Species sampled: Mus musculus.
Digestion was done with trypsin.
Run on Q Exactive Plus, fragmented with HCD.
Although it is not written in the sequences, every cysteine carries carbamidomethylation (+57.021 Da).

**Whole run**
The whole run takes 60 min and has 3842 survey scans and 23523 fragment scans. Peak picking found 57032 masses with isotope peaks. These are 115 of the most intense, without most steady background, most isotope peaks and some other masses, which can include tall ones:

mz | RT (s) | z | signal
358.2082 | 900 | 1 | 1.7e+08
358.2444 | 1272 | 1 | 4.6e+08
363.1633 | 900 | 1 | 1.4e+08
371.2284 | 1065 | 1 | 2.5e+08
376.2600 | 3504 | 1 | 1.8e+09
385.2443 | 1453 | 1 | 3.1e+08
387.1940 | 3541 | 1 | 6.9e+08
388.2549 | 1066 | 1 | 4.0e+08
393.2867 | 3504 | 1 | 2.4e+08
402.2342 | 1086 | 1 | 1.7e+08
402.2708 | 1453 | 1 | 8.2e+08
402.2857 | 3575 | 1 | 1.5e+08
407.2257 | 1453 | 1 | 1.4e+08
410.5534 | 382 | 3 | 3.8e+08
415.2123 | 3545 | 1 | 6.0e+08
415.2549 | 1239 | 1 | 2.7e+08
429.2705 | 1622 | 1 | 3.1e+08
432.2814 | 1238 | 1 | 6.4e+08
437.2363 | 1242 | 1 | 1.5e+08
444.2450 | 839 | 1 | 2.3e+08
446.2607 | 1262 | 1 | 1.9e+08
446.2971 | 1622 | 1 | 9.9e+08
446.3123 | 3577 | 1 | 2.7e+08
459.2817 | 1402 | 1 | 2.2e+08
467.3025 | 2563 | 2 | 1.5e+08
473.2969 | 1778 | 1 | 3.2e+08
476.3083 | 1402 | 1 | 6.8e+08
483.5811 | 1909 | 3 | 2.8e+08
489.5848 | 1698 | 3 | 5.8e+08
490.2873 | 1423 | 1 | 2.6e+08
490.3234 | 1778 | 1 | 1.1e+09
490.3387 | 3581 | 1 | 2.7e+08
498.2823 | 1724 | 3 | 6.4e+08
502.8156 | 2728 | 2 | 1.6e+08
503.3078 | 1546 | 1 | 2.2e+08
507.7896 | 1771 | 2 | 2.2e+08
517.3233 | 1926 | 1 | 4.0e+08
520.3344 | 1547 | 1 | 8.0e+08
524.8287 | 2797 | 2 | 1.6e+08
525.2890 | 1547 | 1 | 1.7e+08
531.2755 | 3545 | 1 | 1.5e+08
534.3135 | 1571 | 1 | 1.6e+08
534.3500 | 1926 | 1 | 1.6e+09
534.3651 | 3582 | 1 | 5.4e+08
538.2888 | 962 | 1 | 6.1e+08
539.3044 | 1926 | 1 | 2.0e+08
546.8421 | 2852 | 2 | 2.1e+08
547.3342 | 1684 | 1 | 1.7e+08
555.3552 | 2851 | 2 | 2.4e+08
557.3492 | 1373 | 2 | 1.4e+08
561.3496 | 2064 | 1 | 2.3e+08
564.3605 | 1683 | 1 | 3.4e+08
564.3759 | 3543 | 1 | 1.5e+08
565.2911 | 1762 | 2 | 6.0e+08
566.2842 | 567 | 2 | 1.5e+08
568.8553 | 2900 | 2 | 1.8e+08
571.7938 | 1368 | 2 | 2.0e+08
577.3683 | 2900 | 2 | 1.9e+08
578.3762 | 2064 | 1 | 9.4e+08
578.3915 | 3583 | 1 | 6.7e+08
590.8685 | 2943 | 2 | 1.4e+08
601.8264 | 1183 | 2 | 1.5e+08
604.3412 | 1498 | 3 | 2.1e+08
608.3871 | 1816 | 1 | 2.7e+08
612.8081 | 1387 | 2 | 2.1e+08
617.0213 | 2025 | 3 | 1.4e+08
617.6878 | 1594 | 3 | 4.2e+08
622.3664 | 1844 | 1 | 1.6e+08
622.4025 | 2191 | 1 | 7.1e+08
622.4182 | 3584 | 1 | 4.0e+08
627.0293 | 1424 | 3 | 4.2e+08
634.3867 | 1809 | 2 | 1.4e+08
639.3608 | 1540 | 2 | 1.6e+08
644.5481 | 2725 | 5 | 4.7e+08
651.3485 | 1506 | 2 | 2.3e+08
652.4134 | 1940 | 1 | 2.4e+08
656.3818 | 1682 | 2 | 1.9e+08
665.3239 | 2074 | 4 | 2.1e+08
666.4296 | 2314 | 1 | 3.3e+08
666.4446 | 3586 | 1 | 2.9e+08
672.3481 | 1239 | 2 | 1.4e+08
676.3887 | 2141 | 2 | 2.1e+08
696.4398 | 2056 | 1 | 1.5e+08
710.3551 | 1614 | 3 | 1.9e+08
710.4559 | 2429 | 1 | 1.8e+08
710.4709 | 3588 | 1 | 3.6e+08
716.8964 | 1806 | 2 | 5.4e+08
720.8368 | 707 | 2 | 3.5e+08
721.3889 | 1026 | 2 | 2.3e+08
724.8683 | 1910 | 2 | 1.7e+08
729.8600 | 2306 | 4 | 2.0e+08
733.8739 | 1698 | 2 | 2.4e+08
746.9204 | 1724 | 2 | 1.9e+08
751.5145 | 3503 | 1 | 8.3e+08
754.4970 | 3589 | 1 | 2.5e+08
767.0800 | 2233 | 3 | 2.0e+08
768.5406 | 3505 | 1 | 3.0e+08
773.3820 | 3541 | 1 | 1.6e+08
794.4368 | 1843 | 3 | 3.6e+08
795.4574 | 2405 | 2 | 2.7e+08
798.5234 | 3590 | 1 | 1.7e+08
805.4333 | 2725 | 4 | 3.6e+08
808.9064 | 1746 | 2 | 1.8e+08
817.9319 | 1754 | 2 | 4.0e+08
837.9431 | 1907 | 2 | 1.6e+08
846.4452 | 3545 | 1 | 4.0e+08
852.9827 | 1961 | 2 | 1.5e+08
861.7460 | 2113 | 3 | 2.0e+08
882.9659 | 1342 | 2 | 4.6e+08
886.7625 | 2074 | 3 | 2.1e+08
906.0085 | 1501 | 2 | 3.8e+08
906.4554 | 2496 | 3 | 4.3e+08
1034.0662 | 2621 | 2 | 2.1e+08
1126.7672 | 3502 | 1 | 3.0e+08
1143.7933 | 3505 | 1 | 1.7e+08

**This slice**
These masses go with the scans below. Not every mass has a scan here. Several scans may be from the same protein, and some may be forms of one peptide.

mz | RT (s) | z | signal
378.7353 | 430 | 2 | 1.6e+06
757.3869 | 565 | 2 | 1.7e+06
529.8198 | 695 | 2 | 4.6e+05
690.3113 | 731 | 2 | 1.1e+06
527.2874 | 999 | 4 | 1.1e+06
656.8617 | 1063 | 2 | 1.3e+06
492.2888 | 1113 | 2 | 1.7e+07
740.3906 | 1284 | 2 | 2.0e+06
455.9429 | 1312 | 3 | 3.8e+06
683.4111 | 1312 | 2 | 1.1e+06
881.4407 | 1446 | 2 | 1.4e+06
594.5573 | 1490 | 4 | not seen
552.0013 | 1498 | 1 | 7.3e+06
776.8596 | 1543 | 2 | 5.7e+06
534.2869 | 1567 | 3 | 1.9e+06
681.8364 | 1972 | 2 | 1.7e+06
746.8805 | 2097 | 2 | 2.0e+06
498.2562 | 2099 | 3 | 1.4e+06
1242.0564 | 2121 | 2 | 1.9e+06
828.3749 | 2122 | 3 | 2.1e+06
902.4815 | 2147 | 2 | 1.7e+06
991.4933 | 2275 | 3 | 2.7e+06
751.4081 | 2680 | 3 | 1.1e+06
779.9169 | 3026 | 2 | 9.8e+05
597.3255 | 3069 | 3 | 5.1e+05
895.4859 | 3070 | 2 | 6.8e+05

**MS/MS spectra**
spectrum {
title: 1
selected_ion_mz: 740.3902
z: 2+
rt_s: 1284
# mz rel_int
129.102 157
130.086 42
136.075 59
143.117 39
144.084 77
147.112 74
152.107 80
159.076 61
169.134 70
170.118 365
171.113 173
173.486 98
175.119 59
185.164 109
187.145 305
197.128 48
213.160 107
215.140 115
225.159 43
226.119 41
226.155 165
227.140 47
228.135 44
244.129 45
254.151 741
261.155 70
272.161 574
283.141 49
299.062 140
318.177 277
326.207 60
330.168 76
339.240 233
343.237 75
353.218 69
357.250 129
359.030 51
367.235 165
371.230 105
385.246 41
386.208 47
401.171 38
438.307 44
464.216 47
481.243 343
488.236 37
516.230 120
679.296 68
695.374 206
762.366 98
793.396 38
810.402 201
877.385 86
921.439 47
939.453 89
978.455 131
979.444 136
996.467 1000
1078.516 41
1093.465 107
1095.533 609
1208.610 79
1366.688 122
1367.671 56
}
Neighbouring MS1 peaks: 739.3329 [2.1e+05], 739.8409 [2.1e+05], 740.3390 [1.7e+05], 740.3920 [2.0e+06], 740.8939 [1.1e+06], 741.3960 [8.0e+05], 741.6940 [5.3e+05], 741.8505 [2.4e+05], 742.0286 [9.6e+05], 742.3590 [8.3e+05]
Call: IGTLVGEDK[hydroxyisobutyryl]YGNK, probability 90%
From: NADH dehydrogenase [ubiquinone] 1 alpha subcomplex subunit 12 (Ndufa12, Q7TMF3)
Fragment assignments: y1-H2O (129.102) | y1-NH3 (130.086) | Imm-Y (136.075) | a2 (143.117) | y1 (147.112) | internal GT (159.076) | b2 (171.113) | internal LV-CO (185.164) | internal TL-CO (187.145) | internal TL-H2O (197.128) | internal LV (213.160) | internal TL (215.140) | y2-NH3 (244.129) | b3-H2O (254.151) | y2 (261.155) | b3 (272.161) | y3 (318.177) | internal DK[hydroxyisobutyryl] (330.168) | a4 (357.250) | b4-H2O (367.235) | internal GTLV (371.230) | b4 (385.246) | internal VGED (401.171) | y4-NH3 (464.216) | y4 (481.243) | internal GEDK[hydroxyisobutyryl] (516.230) | y5 (695.374) | y6 (810.402) | y7-H2O (921.439) | y7 (939.453) | y8-H2O (978.455) | y8-NH3 (979.444) | y8 (996.467) | y9-NH3 (1078.516) | y9 (1095.533) | y10 (1208.610) | y12 (1366.688)

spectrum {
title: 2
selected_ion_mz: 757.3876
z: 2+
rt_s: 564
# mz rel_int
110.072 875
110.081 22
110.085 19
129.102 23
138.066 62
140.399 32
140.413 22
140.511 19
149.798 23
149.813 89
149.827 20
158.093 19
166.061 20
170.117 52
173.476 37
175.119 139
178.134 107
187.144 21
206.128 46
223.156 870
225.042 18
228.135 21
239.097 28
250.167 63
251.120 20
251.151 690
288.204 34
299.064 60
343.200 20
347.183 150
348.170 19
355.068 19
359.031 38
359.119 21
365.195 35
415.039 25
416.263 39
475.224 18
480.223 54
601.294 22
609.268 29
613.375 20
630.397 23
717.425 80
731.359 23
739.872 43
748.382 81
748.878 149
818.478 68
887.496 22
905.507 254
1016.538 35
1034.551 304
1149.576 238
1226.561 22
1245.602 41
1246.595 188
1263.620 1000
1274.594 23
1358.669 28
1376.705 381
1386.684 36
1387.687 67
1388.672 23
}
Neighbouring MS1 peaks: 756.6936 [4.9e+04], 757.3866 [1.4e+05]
Call: HLNDESTSK[hydroxyisobutyryl]QIR, probability 90%
From: CYFIP-related Rac1 interactor A (Cyria, Q8BHZ0)
Fragment assignments: Imm-H (110.072) | y1-NH3 (158.093) | y1 (175.119) | a2 (223.156) | internal LN (228.135) | b2 (251.151) | y2 (288.204) | internal K[hydroxyisobutyryl]Q (343.200) | b3-H2O (347.183) | b3-NH3 (348.170) | internal NDE (359.119) | b3 (365.195) | y3 (416.263) | b4 (480.223) | b5 (609.268) | y4 (630.397) | y5 (717.425) | precursor-H2O^2+ (748.382) | precursor-NH3^2+ (748.878) | y6 (818.478) | y7-H2O (887.496) | y7 (905.507) | y8-H2O (1016.538) | y8 (1034.551) | y9 (1149.576) | b10 (1226.561) | y10-H2O (1245.602) | y10-NH3 (1246.595) | y10 (1263.620) | y11 (1376.705)

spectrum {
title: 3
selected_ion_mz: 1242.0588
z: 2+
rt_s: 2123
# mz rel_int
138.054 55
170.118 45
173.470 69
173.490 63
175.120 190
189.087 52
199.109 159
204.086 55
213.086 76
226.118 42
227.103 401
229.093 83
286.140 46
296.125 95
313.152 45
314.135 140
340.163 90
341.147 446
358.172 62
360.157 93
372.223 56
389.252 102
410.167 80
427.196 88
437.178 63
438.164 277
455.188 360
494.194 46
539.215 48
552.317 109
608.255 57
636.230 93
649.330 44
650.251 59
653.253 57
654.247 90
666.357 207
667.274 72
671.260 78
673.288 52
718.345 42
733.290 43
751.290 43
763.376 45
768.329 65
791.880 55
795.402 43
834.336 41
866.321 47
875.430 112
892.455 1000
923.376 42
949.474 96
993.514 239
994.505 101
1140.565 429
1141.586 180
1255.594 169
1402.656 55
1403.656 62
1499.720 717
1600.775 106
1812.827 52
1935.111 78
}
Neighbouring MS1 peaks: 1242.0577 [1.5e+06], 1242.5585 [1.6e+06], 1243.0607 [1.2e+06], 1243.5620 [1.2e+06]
Call: DTPENNPDTPFDFTPENYK[hydroxyisobutyryl]R, probability 90%
From: NADH dehydrogenase [ubiquinone] flavoprotein 2, mitochondrial (Ndufv2, Q9D6J6)
Fragment assignments: y1 (175.120) | a2 (189.087) | internal TP (199.109) | internal PD (213.086) | internal PE (227.103) | internal NN (229.093) | a3 (286.140) | b3-H2O (296.125) | b3 (314.135) | internal PEN (341.147) | internal PFD (360.157) | y2-NH3 (372.223) | y2 (389.252) | internal PENN (455.188) | b5-H2O (539.215) | y3 (552.317) | y4-NH3 (649.330) | b6-H2O (653.253) | b6-NH3 (654.247) | y4 (666.357) | internal PENNPD (667.274) | b6 (671.260) | internal PDTPFD (673.288) | internal PENYK[hydroxyisobutyryl] (718.345) | b7-NH3 (751.290) | b7 (768.329) | y12-H2O^2+ (791.880) | y5 (795.402) | b8-NH3 (866.321) | y6-NH3 (875.430) | y6 (892.455) | y7 (993.514) | y8 (1140.565) | y9 (1255.594) | y10 (1402.656) | y10 iso1 (1403.656) | y11 (1499.720) | y12 (1600.775) | y14 (1812.827)

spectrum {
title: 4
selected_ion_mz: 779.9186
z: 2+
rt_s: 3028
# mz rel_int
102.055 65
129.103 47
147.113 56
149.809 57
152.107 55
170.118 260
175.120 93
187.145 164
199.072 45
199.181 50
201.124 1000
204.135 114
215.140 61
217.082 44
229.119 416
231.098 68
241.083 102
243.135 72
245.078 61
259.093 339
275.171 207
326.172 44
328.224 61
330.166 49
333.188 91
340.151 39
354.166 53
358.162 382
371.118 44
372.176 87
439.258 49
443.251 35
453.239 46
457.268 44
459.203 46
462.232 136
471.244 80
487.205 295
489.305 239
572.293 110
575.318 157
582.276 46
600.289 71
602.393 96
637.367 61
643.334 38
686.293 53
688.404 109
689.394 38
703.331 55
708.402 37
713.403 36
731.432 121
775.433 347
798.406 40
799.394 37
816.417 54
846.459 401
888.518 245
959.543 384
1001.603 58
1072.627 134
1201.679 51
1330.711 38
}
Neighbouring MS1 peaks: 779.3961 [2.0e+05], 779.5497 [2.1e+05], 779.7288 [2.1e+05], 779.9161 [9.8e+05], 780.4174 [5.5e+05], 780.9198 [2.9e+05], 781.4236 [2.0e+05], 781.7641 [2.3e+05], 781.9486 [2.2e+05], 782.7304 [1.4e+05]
Call: DIEEIIDELK[hydroxyisobutyryl]AGK, probability 90%
From: NADH dehydrogenase [ubiquinone] flavoprotein 2, mitochondrial (Ndufv2, Q9D6J6)
Fragment assignments: Imm-E (102.055) | y1-H2O (129.103) | y1 (147.113) | a2 (201.124) | y2 (204.135) | internal IE-CO (215.140) | internal DE-CO (217.082) | b2 (229.119) | internal EE-CO (231.098) | internal EE-H2O (241.083) | internal IE (243.135) | internal DE (245.078) | internal EE (259.093) | y3 (275.171) | internal LK[hydroxyisobutyryl] (328.224) | a3 (330.166) | b3-H2O (340.151) | internal IEE-H2O (354.166) | b3 (358.162) | internal IEE (372.176) | internal ELK[hydroxyisobutyryl]-H2O (439.258) | internal ELK[hydroxyisobutyryl] (457.268) | internal EIID (471.244) | b4 (487.205) | y4 (489.305) | a5 (572.293) | b5-H2O (582.276) | b5 (600.289) | y5 (602.393) | y12-H2O^2+ (713.403) | y6 (731.432) | y7 (846.459) | y8 (959.543) | y9 (1072.627) | y10 (1201.679) | y11 (1330.711)

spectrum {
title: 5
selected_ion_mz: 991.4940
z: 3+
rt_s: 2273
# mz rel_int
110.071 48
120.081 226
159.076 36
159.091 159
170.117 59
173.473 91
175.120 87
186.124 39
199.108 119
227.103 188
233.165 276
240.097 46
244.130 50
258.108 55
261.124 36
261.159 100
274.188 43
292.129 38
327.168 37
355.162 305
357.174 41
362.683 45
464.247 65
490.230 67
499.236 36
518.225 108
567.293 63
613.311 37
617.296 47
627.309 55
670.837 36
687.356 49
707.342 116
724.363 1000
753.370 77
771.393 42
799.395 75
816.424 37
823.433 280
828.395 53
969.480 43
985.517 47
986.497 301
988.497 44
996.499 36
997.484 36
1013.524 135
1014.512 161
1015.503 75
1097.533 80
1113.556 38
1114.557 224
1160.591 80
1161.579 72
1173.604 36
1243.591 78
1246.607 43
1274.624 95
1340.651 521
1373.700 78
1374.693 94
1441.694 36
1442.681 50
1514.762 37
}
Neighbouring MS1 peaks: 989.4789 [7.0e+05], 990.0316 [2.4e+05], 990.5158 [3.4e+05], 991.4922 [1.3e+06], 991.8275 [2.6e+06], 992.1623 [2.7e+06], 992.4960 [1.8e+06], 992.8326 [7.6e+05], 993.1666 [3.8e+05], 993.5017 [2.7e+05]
Call: FIWTNHK[hydroxyisobutyryl]FNVSATPEQYVPYSTTR, probability 90%
From: NADH dehydrogenase [ubiquinone] 1 alpha subcomplex subunit 12 (Ndufa12, Q7TMF3)
Fragment assignments: Imm-H (110.071) | Imm-F (120.081) | internal SA (159.076) | Imm-W (159.091) | y1 (175.120) | internal TP (199.108) | internal PE (227.103) | a2 (233.165) | internal EQ-H2O (240.097) | internal EQ (258.108) | internal PY (261.124) | b2 (261.159) | internal QY (292.129) | internal PEQ (355.162) | y6^2+ (362.683) | y4 (464.247) | internal PEQY (518.225) | internal TNHK[hydroxyisobutyryl] (567.293) | internal NHK[hydroxyisobutyryl]F (613.311) | internal PEQYV (617.296) | y5 (627.309) | y11^2+ (670.837) | b10^2+ (687.356) | y6-NH3 (707.342) | y6 (724.363) | a6 (771.393) | b6 (799.395) | y7 (823.433) | y8-NH3 (969.480) | y8 (986.497) | b7-NH3 (996.499) | b7 (1013.524) | y9-NH3 (1097.533) | y9 (1114.557) | b8 (1160.591) | y10 (1243.591) | b20-NH3^2+ (1246.607) | b9 (1274.624) | y11 (1340.651) | b10 (1373.700) | b10 iso1 (1374.693) | y12 (1441.694) | b12-NH3 (1514.762)

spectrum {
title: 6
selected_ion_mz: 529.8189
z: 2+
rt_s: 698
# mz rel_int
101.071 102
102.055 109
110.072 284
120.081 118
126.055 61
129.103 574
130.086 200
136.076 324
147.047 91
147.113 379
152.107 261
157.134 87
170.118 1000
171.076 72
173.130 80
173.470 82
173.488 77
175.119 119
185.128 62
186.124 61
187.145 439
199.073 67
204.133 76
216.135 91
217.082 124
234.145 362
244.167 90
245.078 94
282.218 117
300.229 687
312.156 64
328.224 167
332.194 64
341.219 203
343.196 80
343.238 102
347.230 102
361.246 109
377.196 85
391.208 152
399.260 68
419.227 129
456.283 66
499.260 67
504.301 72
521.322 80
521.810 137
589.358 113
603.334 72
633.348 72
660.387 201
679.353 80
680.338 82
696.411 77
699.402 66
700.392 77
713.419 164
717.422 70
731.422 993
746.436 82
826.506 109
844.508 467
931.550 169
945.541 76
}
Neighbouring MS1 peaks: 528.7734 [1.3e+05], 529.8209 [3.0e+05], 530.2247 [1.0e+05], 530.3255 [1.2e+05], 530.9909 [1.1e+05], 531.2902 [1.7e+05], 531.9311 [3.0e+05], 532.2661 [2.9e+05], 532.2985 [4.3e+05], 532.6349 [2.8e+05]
Call: K[hydroxyisobutyryl]LAYRPPK, probability 90%
From: Cytochrome c1, heme protein, mitochondrial (Cyc1, Q9D0M3)
Fragment assignments: y1-H2O (129.103) | y1-NH3 (130.086) | Imm-Y (136.076) | y1 (147.113) | a1 (187.145) | y2 (244.167) | a2 (300.229) | b2 (328.224) | y3 (341.219) | internal AYR (391.208) | b3 (399.260) | y5 (660.387) | y6 (731.422) | y7 (844.508)

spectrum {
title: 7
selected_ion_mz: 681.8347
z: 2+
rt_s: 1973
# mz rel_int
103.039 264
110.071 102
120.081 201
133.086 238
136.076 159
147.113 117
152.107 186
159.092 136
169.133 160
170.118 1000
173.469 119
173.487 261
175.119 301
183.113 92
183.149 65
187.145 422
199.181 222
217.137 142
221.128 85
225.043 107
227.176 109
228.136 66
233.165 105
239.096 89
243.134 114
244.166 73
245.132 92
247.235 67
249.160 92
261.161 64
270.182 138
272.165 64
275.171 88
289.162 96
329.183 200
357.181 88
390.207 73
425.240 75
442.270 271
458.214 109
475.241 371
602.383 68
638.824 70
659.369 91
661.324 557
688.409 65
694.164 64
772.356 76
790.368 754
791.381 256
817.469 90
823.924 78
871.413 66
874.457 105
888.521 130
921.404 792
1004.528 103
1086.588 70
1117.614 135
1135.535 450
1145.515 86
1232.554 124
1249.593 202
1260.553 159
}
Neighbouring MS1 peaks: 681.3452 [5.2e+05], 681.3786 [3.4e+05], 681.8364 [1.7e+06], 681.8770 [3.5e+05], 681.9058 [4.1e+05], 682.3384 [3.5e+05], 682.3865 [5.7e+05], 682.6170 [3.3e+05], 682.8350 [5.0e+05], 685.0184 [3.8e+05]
Call: INK[hydroxyisobutyryl]MEWWNR, probability 90%
From: Nuclear migration protein nudC (Nudc, O35685)
Fragment assignments: Imm-W (159.092) | y1 (175.119) | b2 (228.136) | y2 (289.162) | b3-NH3 (425.240) | b3 (442.270) | y3-NH3 (458.214) | y3 (475.241) | y4 (661.324) | y5-H2O (772.356) | y5 (790.368) | b6-NH3 (871.413) | y6 (921.404) | y7 (1135.535) | y8-NH3 (1232.554) | y8 (1249.593)

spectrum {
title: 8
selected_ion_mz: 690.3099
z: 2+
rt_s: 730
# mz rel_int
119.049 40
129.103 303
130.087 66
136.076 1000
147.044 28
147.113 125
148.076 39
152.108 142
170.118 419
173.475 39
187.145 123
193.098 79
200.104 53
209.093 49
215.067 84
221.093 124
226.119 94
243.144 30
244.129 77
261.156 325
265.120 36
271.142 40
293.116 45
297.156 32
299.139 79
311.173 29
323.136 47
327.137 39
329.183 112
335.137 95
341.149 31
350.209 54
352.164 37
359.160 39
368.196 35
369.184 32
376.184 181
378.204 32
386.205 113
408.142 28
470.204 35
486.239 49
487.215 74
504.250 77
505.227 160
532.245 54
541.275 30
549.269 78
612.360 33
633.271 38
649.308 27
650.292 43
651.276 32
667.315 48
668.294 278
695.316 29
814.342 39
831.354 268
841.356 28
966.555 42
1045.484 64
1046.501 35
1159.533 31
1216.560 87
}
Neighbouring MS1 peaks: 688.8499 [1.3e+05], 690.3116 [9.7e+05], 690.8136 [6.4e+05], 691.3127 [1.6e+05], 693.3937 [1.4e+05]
Call: YGNK[hydroxyisobutyryl]YYEDNK, probability 90%
From: NADH dehydrogenase [ubiquinone] 1 alpha subcomplex subunit 12 (Ndufa12, Q7TMF3)
Fragment assignments: y1-H2O (129.103) | y1-NH3 (130.087) | Imm-Y (136.076) | y1 (147.113) | a2 (193.098) | b2 (221.093) | y2-H2O (243.144) | y2-NH3 (244.129) | y2 (261.156) | internal YE-CO (265.120) | internal YE (293.116) | internal YY-CO (299.139) | internal YY (327.137) | internal NK[hydroxyisobutyryl] (329.183) | b3 (335.137) | internal K[hydroxyisobutyryl]Y-CO (350.209) | y3-NH3 (359.160) | y3 (376.184) | internal K[hydroxyisobutyryl]Y (378.204) | internal GNK[hydroxyisobutyryl] (386.205) | internal YED (408.142) | y4-H2O (487.215) | y4 (505.227) | b4-NH3 (532.245) | b4 (549.269) | y5 (668.294) | y6 (831.354) | y7 (1045.484) | y8 (1159.533) | y9 (1216.560)

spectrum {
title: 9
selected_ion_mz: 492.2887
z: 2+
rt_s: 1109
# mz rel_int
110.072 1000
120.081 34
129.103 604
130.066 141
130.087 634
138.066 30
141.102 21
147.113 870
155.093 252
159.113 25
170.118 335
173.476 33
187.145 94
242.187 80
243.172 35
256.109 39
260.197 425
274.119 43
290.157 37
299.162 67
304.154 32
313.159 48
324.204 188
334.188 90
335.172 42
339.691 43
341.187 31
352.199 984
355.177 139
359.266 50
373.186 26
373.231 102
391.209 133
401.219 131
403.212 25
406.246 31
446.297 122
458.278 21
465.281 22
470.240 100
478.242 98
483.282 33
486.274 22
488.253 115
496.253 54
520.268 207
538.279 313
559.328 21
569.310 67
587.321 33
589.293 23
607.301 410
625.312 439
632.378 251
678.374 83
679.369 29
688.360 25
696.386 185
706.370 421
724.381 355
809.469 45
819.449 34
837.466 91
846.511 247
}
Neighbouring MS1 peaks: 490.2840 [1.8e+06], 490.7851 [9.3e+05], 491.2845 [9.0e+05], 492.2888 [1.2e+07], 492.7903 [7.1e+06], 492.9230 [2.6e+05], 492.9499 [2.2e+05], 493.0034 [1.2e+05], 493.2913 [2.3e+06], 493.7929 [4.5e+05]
Call: HK[hydroxyisobutyryl]WSVLK, probability 90%
From: Cytochrome c1, heme protein, mitochondrial (Cyc1, Q9D0M3)
Fragment assignments: Imm-H (110.072) | y1-H2O (129.103) | y1-NH3 (130.087) | y1 (147.113) | y2-H2O (242.187) | y2-NH3 (243.172) | internal WS-H2O (256.109) | y2 (260.197) | internal WS (274.119) | b4-H2O^2+ (304.154) | b4^2+ (313.159) | a2 (324.204) | b2-H2O (334.188) | b2-NH3 (335.172) | b2 (352.199) | internal WSV-H2O (355.177) | y3 (359.266) | internal WSV (373.186) | internal K[hydroxyisobutyryl]W (401.219) | y4 (446.297) | internal K[hydroxyisobutyryl]WS-H2O (470.240) | precursor-H2O^2+ (483.282) | internal WSVL (486.274) | internal K[hydroxyisobutyryl]WS (488.253) | b3-H2O (520.268) | b3 (538.279) | internal K[hydroxyisobutyryl]WSV (587.321) | b4-H2O (607.301) | b4 (625.312) | y5 (632.378) | a5 (696.386) | b5-H2O (706.370) | b5 (724.381) | a6 (809.469) | b6-H2O (819.449) | b6 (837.466) | y6 (846.511)

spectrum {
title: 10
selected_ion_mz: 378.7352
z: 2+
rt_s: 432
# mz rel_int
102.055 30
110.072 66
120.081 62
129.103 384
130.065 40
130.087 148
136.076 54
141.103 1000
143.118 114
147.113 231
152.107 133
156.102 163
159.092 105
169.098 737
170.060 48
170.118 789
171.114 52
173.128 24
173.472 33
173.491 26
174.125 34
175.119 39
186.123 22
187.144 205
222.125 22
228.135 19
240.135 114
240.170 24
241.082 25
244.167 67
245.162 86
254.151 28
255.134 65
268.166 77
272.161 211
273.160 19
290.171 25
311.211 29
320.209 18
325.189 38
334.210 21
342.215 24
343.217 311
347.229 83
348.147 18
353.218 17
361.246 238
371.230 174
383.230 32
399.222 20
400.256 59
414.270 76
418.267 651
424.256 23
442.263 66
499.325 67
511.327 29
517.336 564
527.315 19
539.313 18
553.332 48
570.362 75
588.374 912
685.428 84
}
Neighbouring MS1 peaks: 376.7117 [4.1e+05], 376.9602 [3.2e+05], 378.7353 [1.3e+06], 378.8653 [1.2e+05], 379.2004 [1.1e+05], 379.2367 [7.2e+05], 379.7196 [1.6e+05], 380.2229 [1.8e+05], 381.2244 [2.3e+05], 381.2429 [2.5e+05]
Call: APAVGK[hydroxyisobutyryl]K, probability 90%
From: Histone H2AX (H2ax, P27661)
Fragment assignments: y1-H2O (129.103) | y1-NH3 (130.087) | a2 (141.103) | internal AV-CO (143.118) | y1 (147.113) | b2 (169.098) | internal AV (171.114) | b3-H2O (222.125) | internal AVG (228.135) | b3 (240.135) | internal GK[hydroxyisobutyryl]-CO (244.167) | internal PAV (268.166) | internal GK[hydroxyisobutyryl] (272.161) | internal PAVG (325.189) | y6^2+ (343.217) | y2 (361.246) | internal VGK[hydroxyisobutyryl] (371.230) | y3-H2O (400.256) | y3 (418.267) | y4-H2O (499.325) | y4 (517.336) | y5 (588.374) | y6 (685.428)

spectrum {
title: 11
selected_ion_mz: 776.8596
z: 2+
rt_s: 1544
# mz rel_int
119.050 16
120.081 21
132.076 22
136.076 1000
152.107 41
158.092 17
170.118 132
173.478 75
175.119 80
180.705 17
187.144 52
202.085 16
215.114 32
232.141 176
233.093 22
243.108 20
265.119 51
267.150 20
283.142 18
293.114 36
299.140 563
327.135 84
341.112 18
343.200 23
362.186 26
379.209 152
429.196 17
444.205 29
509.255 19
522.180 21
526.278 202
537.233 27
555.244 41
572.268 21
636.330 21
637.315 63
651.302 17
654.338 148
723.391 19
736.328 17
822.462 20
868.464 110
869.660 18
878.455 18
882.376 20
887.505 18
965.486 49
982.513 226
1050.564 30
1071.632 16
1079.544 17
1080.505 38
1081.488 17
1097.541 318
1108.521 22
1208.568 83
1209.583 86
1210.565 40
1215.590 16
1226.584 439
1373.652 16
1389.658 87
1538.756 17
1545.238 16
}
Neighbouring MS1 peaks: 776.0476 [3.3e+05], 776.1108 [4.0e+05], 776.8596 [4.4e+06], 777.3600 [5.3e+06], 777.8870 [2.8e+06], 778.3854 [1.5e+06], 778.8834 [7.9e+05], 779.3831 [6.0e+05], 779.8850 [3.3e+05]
Call: YYEDNK[hydroxyisobutyryl]QFFGR, probability 90%
From: NADH dehydrogenase [ubiquinone] 1 alpha subcomplex subunit 12 (Ndufa12, Q7TMF3)
Fragment assignments: Imm-F (120.081) | Imm-Y (136.076) | y1-NH3 (158.092) | y1 (175.119) | y2-NH3 (215.114) | y2 (232.141) | internal YE-CO (265.119) | internal YE (293.114) | a2 (299.140) | b2 (327.135) | internal K[hydroxyisobutyryl]Q (343.200) | y3-NH3 (362.186) | y3 (379.209) | y4-NH3 (509.255) | y4 (526.278) | internal DNK[hydroxyisobutyryl]Q (572.268) | y5-NH3 (637.315) | y5 (654.338) | y6 (868.464) | y7-NH3 (965.486) | y7 (982.513) | y8-NH3 (1080.505) | y8 (1097.541) | y9-H2O (1208.568) | y9 (1226.584) | y10 (1389.658)

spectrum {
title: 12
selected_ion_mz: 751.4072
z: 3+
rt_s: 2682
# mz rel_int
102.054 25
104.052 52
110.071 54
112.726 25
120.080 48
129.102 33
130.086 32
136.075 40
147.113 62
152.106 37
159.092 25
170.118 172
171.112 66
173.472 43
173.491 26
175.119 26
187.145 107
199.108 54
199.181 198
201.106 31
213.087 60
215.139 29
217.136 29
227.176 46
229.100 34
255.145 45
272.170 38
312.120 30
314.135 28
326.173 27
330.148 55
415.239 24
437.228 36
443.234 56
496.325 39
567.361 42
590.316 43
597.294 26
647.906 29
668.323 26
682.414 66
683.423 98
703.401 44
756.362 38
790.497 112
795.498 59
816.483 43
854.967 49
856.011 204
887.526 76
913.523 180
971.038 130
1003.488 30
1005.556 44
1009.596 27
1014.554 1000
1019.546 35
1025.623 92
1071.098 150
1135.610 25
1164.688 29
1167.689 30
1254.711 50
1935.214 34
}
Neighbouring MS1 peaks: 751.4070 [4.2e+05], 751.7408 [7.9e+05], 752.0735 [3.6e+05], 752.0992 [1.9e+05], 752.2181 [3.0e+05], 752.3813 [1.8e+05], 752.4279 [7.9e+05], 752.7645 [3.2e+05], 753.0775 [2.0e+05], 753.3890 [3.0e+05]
Call: TPMITPDLESGTK[hydroxyisobutyryl]LWHLVK, probability 85%
From: Plexin-A1 (Plxna1, P70206)
Fragment assignments: Imm-E (102.054) | Imm-M (104.052) | Imm-H (110.071) | y1-H2O (129.102) | y1-NH3 (130.086) | y1 (147.113) | Imm-W (159.092) | a2 (171.112) | b2 (199.108) | b3 (330.148) | a4 (415.239) | b4 (443.234) | y4 (496.325) | y5 (682.414) | b7 (756.362) | y6 (795.498) | y14^2+ (854.967) | y9 (1167.689) | y10 (1254.711)

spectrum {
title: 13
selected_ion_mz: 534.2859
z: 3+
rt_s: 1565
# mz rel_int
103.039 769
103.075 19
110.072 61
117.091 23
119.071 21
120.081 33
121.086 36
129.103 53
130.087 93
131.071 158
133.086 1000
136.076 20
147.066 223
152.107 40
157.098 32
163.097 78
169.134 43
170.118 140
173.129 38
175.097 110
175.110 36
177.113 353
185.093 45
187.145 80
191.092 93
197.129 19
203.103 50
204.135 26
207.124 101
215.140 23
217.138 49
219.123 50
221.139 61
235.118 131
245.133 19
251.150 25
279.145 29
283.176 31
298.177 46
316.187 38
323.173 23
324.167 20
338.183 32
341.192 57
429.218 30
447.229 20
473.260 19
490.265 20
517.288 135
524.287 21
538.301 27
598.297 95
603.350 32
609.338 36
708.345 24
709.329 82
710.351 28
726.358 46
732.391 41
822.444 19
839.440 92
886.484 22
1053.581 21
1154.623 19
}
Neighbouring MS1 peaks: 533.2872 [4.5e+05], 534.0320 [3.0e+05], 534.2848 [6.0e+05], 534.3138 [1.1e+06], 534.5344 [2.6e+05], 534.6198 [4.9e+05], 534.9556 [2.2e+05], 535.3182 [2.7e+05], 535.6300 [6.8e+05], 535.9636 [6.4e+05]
Call: TTLMTK[hydroxyisobutyryl]LQGAEHGK, probability 90%
From: Cytoplasmic dynein 1 light intermediate chain 2 (Dync1li2, Q6PDL0)
Fragment assignments: Imm-H (110.072) | y1-H2O (129.103) | y1-NH3 (130.087) | a2 (175.110) | b2-H2O (185.093) | b2 (203.103) | y2 (204.135) | b3-H2O (298.177) | b3 (316.187) | y3-NH3 (324.167) | y3 (341.192) | b4-H2O (429.218) | b4 (447.229) | y6 (598.297) | y7-H2O (708.345) | y7-NH3 (709.329) | y7 (726.358) | y8 (839.440) | y9 (1053.581) | y10 (1154.623)

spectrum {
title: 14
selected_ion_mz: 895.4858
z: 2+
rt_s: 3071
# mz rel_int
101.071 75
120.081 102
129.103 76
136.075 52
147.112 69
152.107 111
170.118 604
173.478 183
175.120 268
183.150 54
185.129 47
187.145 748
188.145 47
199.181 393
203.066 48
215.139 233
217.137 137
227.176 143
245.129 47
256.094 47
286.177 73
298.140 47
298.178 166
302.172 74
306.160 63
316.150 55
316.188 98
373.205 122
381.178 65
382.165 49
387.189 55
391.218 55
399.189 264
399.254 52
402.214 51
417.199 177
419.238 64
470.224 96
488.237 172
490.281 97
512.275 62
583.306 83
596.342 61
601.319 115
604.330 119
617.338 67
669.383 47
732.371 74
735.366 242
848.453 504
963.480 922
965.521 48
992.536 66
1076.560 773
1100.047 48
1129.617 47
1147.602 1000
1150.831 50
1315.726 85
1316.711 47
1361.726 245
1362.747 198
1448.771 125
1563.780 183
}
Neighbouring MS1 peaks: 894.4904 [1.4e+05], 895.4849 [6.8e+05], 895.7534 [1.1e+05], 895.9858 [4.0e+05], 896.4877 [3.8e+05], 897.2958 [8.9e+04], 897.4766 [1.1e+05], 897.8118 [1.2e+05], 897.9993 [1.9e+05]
Call: ILDSK[hydroxyisobutyryl]AIDLMNALMR, probability 90%
From: Spermatid perinuclear RNA-binding protein (Strbp, Q91WM1)
Fragment assignments: y1 (175.120) | internal AI (185.129) | a2 (199.181) | internal DS (203.066) | b2 (227.176) | internal K[hydroxyisobutyryl]A (286.177) | internal LDS-H2O (298.140) | internal SK[hydroxyisobutyryl] (302.172) | y2 (306.160) | internal LDS (316.150) | internal DSK[hydroxyisobutyryl]-H2O (399.189) | y3-NH3 (402.214) | internal DSK[hydroxyisobutyryl] (417.199) | internal DSK[hydroxyisobutyryl]A (488.237) | y4 (490.281) | y5 (604.330) | y6 (735.366) | y7 (848.453) | y8 (963.480) | y9 (1076.560) | y10 (1147.602) | y11 (1361.726) | y12 (1448.771) | y13 (1563.780)

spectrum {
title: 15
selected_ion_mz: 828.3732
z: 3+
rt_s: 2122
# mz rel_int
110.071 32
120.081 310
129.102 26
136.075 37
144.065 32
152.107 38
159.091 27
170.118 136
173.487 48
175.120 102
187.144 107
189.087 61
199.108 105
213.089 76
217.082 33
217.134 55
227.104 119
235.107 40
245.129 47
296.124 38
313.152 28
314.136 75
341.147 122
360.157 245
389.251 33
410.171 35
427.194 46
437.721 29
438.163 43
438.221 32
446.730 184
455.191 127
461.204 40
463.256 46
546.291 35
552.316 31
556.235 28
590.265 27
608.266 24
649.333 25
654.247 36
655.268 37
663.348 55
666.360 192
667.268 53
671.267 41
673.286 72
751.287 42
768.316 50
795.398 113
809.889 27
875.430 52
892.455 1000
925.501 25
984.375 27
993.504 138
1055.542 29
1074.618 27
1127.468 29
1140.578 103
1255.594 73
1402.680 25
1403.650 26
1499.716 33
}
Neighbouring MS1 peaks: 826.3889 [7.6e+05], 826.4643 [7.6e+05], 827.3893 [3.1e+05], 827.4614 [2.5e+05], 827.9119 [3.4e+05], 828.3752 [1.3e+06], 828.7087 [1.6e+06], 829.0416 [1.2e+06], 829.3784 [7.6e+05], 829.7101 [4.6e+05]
The same neutral mass as scan 3, in a different charge state and at about the same time. Recurring here: that scan's y4, y5, y6, y7, y8, y9, y10 and y11.
Call: DTPENNPDTPFDFTPENYK[hydroxyisobutyryl]R, probability 90%
From: NADH dehydrogenase [ubiquinone] flavoprotein 2, mitochondrial (Ndufv2, Q9D6J6)
Fragment assignments: Imm-F (120.081) | Imm-Y (136.075) | y1 (175.120) | a2 (189.087) | internal TP (199.108) | internal PD (213.089) | b2 (217.082) | internal PF-CO (217.134) | internal PE (227.104) | internal PF (245.129) | b3-H2O (296.124) | b3 (314.136) | internal PEN (341.147) | internal PFD (360.157) | y2 (389.251) | internal FDF (410.171) | y6-H2O^2+ (437.721) | y6-NH3^2+ (438.221) | y6^2+ (446.730) | internal PENN (455.191) | internal DTPF (461.204) | y3 (552.316) | y4-NH3 (649.333) | b6-NH3 (654.247) | y4 (666.360) | internal PENNPD (667.268) | b6 (671.267) | internal PDTPFD (673.286) | b7-NH3 (751.287) | b7 (768.316) | y5 (795.398) | y6-NH3 (875.430) | y6 (892.455) | b9 (984.375) | y7 (993.504) | y8 (1140.578) | y9 (1255.594) | y10 (1402.680) | y11 (1499.716)

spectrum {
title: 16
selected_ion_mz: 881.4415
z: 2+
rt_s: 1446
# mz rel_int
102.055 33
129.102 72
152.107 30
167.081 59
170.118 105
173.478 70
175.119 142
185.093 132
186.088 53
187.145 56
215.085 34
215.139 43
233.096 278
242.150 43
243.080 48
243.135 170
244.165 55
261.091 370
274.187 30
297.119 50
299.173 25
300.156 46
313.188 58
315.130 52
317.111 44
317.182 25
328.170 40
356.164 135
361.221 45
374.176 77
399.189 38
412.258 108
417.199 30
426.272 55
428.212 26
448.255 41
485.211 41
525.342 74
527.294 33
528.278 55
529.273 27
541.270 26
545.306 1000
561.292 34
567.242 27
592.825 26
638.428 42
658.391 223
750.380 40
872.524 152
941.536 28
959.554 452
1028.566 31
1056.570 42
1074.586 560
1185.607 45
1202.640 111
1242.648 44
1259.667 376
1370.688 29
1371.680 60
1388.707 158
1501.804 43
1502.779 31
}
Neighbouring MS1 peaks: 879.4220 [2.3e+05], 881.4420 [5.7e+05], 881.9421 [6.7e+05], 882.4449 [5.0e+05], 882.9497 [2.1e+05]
Call: EMLEGQDSK[hydroxyisobutyryl]LPSSVR, probability 90%
From: WD repeat-containing protein 37 (Wdr37, Q8CBE3)
Fragment assignments: a1 (102.055) | internal PS-H2O (167.081) | y1 (175.119) | internal PS (185.093) | internal GQ (186.088) | internal LE-CO (215.139) | a2 (233.096) | b2-H2O (243.080) | internal LE (243.135) | b2 (261.091) | y2 (274.187) | internal EGQ-H2O (297.119) | internal LEG (300.156) | internal EGQ (315.130) | b3-H2O (356.164) | y3 (361.221) | b3 (374.176) | internal DSK[hydroxyisobutyryl]-H2O (399.189) | internal DSK[hydroxyisobutyryl] (417.199) | y4 (448.255) | b4-H2O (485.211) | y5-H2O (527.294) | y5-NH3 (528.278) | y5 (545.306) | y10-H2O^2+ (592.825) | y6 (658.391) | y7 (872.524) | y8-H2O (941.536) | y8 (959.554) | y9-H2O (1056.570) | y9 (1074.586) | y10-NH3 (1185.607) | y10 (1202.640) | y11-NH3 (1242.648) | y11 (1259.667) | y12-H2O (1370.688) | y12-NH3 (1371.680) | y12 (1388.707) | y13 (1501.804)

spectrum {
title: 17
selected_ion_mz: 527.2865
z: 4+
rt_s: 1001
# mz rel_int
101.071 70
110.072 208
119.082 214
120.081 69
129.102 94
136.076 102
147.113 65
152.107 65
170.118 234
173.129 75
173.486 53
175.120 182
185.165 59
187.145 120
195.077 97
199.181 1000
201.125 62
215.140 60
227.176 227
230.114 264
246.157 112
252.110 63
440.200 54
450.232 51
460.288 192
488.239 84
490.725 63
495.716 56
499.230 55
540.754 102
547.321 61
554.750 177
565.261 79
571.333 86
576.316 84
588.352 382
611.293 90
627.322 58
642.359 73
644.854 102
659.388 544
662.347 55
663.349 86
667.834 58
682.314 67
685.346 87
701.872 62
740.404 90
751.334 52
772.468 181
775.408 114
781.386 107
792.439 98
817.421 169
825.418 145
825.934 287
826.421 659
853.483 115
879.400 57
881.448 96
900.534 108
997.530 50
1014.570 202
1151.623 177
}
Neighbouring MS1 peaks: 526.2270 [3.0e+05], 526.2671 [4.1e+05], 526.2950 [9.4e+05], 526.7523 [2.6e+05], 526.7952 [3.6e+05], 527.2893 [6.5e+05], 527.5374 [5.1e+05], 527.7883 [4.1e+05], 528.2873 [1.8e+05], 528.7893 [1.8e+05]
Call: LITQTFNHHNQLAQK[hydroxyisobutyryl]AR, probability 90%
From: Nuclear migration protein nudC (Nudc, O35685)
Fragment assignments: Imm-Q (101.071) | Imm-H (110.072) | Imm-F (120.081) | y1 (175.120) | internal IT-CO (187.145) | a2 (199.181) | internal IT (215.140) | b2 (227.176) | internal TQ (230.114) | y2 (246.157) | internal NH (252.110) | y3 (460.288) | y9^2+ (576.316) | y4 (588.352) | y15^3+ (627.322) | y5-NH3 (642.359) | y10^2+ (644.854) | y5 (659.388) | b11^2+ (667.834) | y11^2+ (701.872) | y6 (772.468) | y12^2+ (775.408) | y13-NH3^2+ (817.421) | y13^2+ (825.934) | y14-NH3^2+ (881.448) | y7 (900.534) | y8-NH3 (997.530) | y8 (1014.570) | y9 (1151.623)

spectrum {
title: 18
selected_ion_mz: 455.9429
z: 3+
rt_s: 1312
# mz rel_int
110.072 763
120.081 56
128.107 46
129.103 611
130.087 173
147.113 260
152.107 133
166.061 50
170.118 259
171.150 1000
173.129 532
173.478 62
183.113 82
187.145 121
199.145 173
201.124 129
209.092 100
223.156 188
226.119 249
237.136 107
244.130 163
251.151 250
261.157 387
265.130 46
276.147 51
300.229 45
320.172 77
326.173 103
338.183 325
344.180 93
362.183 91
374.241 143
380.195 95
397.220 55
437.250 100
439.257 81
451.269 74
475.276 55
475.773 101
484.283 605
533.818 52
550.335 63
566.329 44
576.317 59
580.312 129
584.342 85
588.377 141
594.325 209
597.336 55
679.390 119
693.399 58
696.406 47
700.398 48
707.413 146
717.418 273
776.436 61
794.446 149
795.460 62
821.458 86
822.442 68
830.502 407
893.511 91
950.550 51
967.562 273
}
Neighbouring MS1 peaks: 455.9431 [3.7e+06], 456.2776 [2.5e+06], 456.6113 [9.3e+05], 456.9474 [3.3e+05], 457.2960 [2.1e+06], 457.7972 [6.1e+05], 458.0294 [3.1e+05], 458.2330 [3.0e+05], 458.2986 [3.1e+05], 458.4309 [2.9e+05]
Call: VVTVHLEK[hydroxyisobutyryl]INK, probability 90%
From: Nuclear migration protein nudC (Nudc, O35685)
Fragment assignments: Imm-H (110.072) | y1-H2O (129.103) | y1-NH3 (130.087) | y1 (147.113) | a2 (171.150) | internal VT-CO (173.129) | internal VT-H2O (183.113) | b2 (199.145) | internal VT (201.124) | internal HL-CO (223.156) | internal VH (237.136) | y2-NH3 (244.130) | internal HL (251.151) | y2 (261.157) | internal TVH-H2O (320.172) | internal EK[hydroxyisobutyryl]-H2O (326.173) | internal TVH (338.183) | internal EK[hydroxyisobutyryl] (344.180) | internal HLE-H2O (362.183) | y3 (374.241) | internal HLE (380.195) | internal VTVH (437.250) | internal TVHL (451.269) | y7-H2O^2+ (475.276) | y7-NH3^2+ (475.773) | y7^2+ (484.283) | y8^2+ (533.818) | y9^2+ (584.342) | y4 (588.377) | internal HLEK[hydroxyisobutyryl] (594.325) | y5 (717.418) | y6 (830.502) | y7 (967.562)

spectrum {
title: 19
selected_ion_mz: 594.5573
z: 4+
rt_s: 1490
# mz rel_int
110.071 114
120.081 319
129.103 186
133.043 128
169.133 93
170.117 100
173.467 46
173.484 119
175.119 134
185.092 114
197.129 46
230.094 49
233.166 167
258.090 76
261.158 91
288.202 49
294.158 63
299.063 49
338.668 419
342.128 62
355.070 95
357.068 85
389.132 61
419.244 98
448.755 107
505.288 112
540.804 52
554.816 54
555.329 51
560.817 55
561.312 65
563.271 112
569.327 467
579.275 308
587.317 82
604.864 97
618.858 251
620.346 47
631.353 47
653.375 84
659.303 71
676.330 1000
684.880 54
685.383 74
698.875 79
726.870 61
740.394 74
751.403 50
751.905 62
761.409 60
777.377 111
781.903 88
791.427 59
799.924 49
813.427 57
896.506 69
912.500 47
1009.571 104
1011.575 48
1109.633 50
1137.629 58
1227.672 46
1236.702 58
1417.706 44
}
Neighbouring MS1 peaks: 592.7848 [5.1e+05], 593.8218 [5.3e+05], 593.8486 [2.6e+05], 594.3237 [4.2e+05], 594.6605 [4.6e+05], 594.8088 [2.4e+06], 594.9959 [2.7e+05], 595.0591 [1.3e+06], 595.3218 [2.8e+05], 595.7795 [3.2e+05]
Call: KPVGK[hydroxyisobutyryl]YHIQVCTTTPCMLR, probability 80%
From: NADH dehydrogenase [ubiquinone] flavoprotein 2, mitochondrial (Ndufv2, Q9D6J6), if the peptide is right
Fragment assignments: Imm-H (110.071) | Imm-C(cam) (133.043) | internal PV-CO (169.133) | y1 (175.119) | internal PV (197.129) | internal PC-CO (230.094) | internal PC (258.090) | y2 (288.202) | y5^2+ (338.668) | internal PCM (389.132) | y3 (419.244) | b7^2+ (448.755) | b8^2+ (505.288) | b9-NH3^2+ (560.817) | b9^2+ (569.327) | y4 (579.275) | b10^2+ (618.858) | y5-NH3 (659.303) | y5 (676.330) | b11^2+ (698.875) | b12-H2O^2+ (740.394) | y6 (777.377) | b13^2+ (799.924) | b7 (896.506) | b8 (1009.571) | b9 (1137.629) | b10 (1236.702)

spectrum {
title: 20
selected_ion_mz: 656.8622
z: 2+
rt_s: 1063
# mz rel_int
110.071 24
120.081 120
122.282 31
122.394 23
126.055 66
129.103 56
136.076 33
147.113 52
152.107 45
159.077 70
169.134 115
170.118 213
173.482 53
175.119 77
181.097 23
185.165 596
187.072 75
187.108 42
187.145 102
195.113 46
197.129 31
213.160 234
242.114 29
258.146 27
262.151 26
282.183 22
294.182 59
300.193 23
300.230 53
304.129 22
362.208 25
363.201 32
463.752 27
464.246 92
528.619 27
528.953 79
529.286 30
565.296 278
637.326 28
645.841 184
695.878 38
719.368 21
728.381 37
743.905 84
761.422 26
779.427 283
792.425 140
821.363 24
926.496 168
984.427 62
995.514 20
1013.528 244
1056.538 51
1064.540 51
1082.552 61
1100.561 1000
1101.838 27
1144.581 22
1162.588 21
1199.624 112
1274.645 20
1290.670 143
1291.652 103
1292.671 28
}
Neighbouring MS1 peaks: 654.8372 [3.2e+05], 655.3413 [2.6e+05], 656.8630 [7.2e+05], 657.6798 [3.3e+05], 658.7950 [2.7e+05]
Call: IVSSFK[hydroxyisobutyryl]TTTSR, probability 90%
From: WD repeat-containing protein 37 (Wdr37, Q8CBE3)
Fragment assignments: Imm-F (120.081) | y1 (175.119) | a2 (185.165) | internal VS (187.108) | b2 (213.160) | y2 (262.151) | b3-H2O (282.183) | b3 (300.193) | internal FK[hydroxyisobutyryl] (362.208) | y3 (363.201) | y7^2+ (463.752) | y4 (464.246) | y5 (565.296) | y6-H2O (761.422) | y6 (779.427) | y7 (926.496) | y8-H2O (995.514) | y8 (1013.528) | y9-H2O (1082.552) | y9 (1100.561) | y10 (1199.624)

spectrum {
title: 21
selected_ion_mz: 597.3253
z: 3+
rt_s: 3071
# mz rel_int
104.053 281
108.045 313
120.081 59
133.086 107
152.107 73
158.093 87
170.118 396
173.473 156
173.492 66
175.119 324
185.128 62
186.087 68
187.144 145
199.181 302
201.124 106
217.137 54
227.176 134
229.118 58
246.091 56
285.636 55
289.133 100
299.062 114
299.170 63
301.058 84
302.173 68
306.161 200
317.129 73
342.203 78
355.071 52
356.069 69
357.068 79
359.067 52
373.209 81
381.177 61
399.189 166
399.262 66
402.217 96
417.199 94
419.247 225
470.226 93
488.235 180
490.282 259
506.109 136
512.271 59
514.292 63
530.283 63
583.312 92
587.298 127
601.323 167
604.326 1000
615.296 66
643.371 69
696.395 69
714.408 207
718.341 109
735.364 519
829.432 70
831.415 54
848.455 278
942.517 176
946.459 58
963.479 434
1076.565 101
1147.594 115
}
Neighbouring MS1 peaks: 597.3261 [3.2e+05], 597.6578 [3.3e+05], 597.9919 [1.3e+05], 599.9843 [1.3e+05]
Same neutral mass as scan 14, in a different charge state and at about the same time. The peaks in common include that scan's y2, y4, y5, y6, y7, y8, y9 and y10.
Call: ILDSK[hydroxyisobutyryl]AIDLMNALMR, probability 90%
From: Spermatid perinuclear RNA-binding protein (Strbp, Q91WM1)
Fragment assignments: Imm-M (104.053) | y1-NH3 (158.093) | y1 (175.119) | internal AI (185.128) | internal NA (186.087) | a2 (199.181) | internal LD-CO (201.124) | b2 (227.176) | internal LD (229.118) | internal MN (246.091) | y2-NH3 (289.133) | internal NAL (299.170) | internal SK[hydroxyisobutyryl] (302.173) | y2 (306.161) | internal MNA (317.129) | b3 (342.203) | internal SK[hydroxyisobutyryl]A (373.209) | internal DSK[hydroxyisobutyryl]-H2O (399.189) | internal K[hydroxyisobutyryl]AI (399.262) | y3-NH3 (402.217) | internal DSK[hydroxyisobutyryl] (417.199) | y3 (419.247) | internal DSK[hydroxyisobutyryl]A (488.235) | y4 (490.282) | internal K[hydroxyisobutyryl]AID (514.292) | internal LDSK[hydroxyisobutyryl] (530.283) | y5-NH3 (587.298) | y5 (604.326) | b5 (643.371) | b6-H2O (696.395) | b6 (714.408) | y6-NH3 (718.341) | y6 (735.364) | y7-NH3 (831.415) | y7 (848.455) | b8 (942.517) | y8-NH3 (946.459) | y8 (963.479) | y9 (1076.565) | y10 (1147.594)

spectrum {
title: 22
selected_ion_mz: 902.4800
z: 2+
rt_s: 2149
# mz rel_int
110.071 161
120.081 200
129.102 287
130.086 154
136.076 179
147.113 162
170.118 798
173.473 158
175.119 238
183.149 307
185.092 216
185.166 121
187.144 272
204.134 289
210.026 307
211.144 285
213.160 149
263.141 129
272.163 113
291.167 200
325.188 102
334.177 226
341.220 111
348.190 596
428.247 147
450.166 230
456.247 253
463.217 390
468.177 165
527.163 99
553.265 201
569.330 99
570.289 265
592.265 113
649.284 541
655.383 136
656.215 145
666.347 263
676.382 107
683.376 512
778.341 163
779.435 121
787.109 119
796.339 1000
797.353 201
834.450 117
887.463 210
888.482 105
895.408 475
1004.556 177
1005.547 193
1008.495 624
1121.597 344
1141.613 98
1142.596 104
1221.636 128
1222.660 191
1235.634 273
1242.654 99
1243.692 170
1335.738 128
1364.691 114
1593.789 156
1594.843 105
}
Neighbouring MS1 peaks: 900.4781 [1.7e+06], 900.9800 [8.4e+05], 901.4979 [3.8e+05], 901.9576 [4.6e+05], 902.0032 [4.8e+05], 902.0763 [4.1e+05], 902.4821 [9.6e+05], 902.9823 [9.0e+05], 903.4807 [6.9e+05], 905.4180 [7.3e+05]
Call: LPSGK[hydroxyisobutyryl]NILVFGEDGSGK, probability 90%
From: Cytoplasmic dynein 1 light intermediate chain 2 (Dync1li2, Q6PDL0)
Fragment assignments: Imm-F (120.081) | y1-H2O (129.102) | y1-NH3 (130.086) | y1 (147.113) | a2 (183.149) | internal PS (185.092) | internal LV-CO (185.166) | y2 (204.134) | b2 (211.144) | internal LV (213.160) | internal GK[hydroxyisobutyryl] (272.163) | y3 (291.167) | internal NIL (341.220) | y4 (348.190) | internal PSGK[hydroxyisobutyryl] (456.247) | y5 (463.217) | b5 (569.330) | internal PSGK[hydroxyisobutyryl]N (570.289) | y6 (592.265) | y7 (649.284) | a6 (655.383) | b6-NH3 (666.347) | b6 (683.376) | y8-H2O (778.341) | b7-NH3 (779.435) | y8 (796.339) | y9 (895.408) | y10 (1008.495) | y11 (1121.597) | y12 (1235.634) | y15 (1593.789)

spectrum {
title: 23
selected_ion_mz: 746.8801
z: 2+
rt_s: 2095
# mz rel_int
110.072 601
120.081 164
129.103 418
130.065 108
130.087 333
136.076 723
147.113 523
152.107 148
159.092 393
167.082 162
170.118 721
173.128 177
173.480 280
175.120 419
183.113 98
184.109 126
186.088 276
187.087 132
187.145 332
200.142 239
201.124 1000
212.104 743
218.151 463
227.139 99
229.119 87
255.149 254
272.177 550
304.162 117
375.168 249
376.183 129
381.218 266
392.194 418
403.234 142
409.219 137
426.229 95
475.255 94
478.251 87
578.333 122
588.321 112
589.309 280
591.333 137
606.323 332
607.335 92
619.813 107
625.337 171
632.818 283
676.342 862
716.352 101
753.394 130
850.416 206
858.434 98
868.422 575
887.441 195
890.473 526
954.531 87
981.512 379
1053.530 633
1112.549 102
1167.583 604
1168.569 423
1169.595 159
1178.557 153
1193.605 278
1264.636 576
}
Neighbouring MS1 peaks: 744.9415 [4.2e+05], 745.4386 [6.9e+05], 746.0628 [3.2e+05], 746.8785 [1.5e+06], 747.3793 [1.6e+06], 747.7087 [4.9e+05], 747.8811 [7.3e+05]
Call: DIPNYK[hydroxyisobutyryl]SWVER, probability 90%
From: Plexin-A1 (Plxna1, P70206) (or a close relative)
Fragment assignments: Imm-Y (136.076) | Imm-W (159.092) | y1 (175.120) | a2 (201.124) | b2 (229.119) | y2 (304.162) | internal PNY (375.168) | y3 (403.234) | y4 (589.309) | y9^2+ (632.818) | y5 (676.342) | y6 (890.473) | y7 (1053.530) | y8 (1167.583) | y9 (1264.636)

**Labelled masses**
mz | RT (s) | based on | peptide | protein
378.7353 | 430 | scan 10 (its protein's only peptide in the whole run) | APAVGK[hydroxyisobutyryl]K | H2ax (rests on one peptide)
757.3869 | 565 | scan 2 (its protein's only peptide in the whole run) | HLNDESTSK[hydroxyisobutyryl]QIR | Cyria (rests on one peptide)
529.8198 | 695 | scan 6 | K[hydroxyisobutyryl]LAYRPPK | Cyc1
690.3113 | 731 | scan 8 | YGNK[hydroxyisobutyryl]YYEDNK | Ndufa12
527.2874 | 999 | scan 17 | LITQTFNHHNQLAQK[hydroxyisobutyryl]AR | Nudc
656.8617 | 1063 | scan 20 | IVSSFK[hydroxyisobutyryl]TTTSR | Wdr37
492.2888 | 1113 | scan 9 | HK[hydroxyisobutyryl]WSVLK | Cyc1
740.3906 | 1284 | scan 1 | IGTLVGEDK[hydroxyisobutyryl]YGNK | Ndufa12
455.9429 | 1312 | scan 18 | VVTVHLEK[hydroxyisobutyryl]INK | Nudc
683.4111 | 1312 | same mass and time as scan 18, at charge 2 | VVTVHLEK[hydroxyisobutyryl]INK | Nudc
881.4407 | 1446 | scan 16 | EMLEGQDSK[hydroxyisobutyryl]LPSSVR | Wdr37
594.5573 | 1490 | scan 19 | KPVGK[hydroxyisobutyryl]YHIQVCTTTPCMLR (uncertain) | Ndufv2, if the peptide is right
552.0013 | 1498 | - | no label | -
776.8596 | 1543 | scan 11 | YYEDNK[hydroxyisobutyryl]QFFGR | Ndufa12
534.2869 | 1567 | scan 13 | TTLMTK[hydroxyisobutyryl]LQGAEHGK | Dync1li2
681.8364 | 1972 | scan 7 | INK[hydroxyisobutyryl]MEWWNR | Nudc
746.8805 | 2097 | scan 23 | DIPNYK[hydroxyisobutyryl]SWVER | Plxna1 (or a close relative)
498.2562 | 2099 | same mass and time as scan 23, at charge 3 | DIPNYK[hydroxyisobutyryl]SWVER | Plxna1 (or a close relative)
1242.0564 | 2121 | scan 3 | DTPENNPDTPFDFTPENYK[hydroxyisobutyryl]R | Ndufv2
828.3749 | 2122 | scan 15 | DTPENNPDTPFDFTPENYK[hydroxyisobutyryl]R | Ndufv2
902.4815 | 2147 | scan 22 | LPSGK[hydroxyisobutyryl]NILVFGEDGSGK | Dync1li2
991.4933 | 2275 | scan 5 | FIWTNHK[hydroxyisobutyryl]FNVSATPEQYVPYSTTR | Ndufa12
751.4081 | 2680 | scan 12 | TPMITPDLESGTK[hydroxyisobutyryl]LWHLVK | Plxna1
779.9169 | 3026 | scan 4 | DIEEIIDELK[hydroxyisobutyryl]AGK | Ndufv2
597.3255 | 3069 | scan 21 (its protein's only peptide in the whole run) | ILDSK[hydroxyisobutyryl]AIDLMNALMR | Strbp (rests on one peptide)
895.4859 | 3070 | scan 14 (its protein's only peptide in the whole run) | ILDSK[hydroxyisobutyryl]AIDLMNALMR | Strbp (rests on one peptide)

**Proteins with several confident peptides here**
- Scans 1, 5, 8 and 11: 4 peptides of NADH dehydrogenase [ubiquinone] 1 alpha subcomplex subunit 12 (Ndufa12, Q7TMF3). These scans cover residues 35-58 and 108-131 of its 145 residues.
- Scans 3, 4 and 15: 2 peptides of NADH dehydrogenase [ubiquinone] flavoprotein 2, mitochondrial (Ndufv2, Q9D6J6). These scans cover residues 42-61 and 199-211 of its 248 residues. Scan 19 may belong here too.
- Scans 6 and 9: 2 peptides of Cytochrome c1, heme protein, mitochondrial (Cyc1, Q9D0M3). These scans cover residues 309-315 and 318-325 of its 325 residues.
- Scans 7, 17 and 18: 3 peptides of Nuclear migration protein nudC (Nudc, O35685). These scans cover residues 54-70 and 241-257 of its 332 residues.
- Scans 12 and 23: 2 peptides of Plexin-A1 (Plxna1, P70206). These scans cover residues 1638-1656 and 1803-1813 of its 1894 residues. 1 of the peptides could also come from a close relative.
- Scans 13 and 22: 2 peptides of Cytoplasmic dynein 1 light intermediate chain 2 (Dync1li2, Q6PDL0). These scans cover residues 51-81 of its 492 residues.
- Scans 16 and 20: 2 peptides of WD repeat-containing protein 37 (Wdr37, Q8CBE3). These scans cover residues 41-55 and 133-143 of its 496 residues.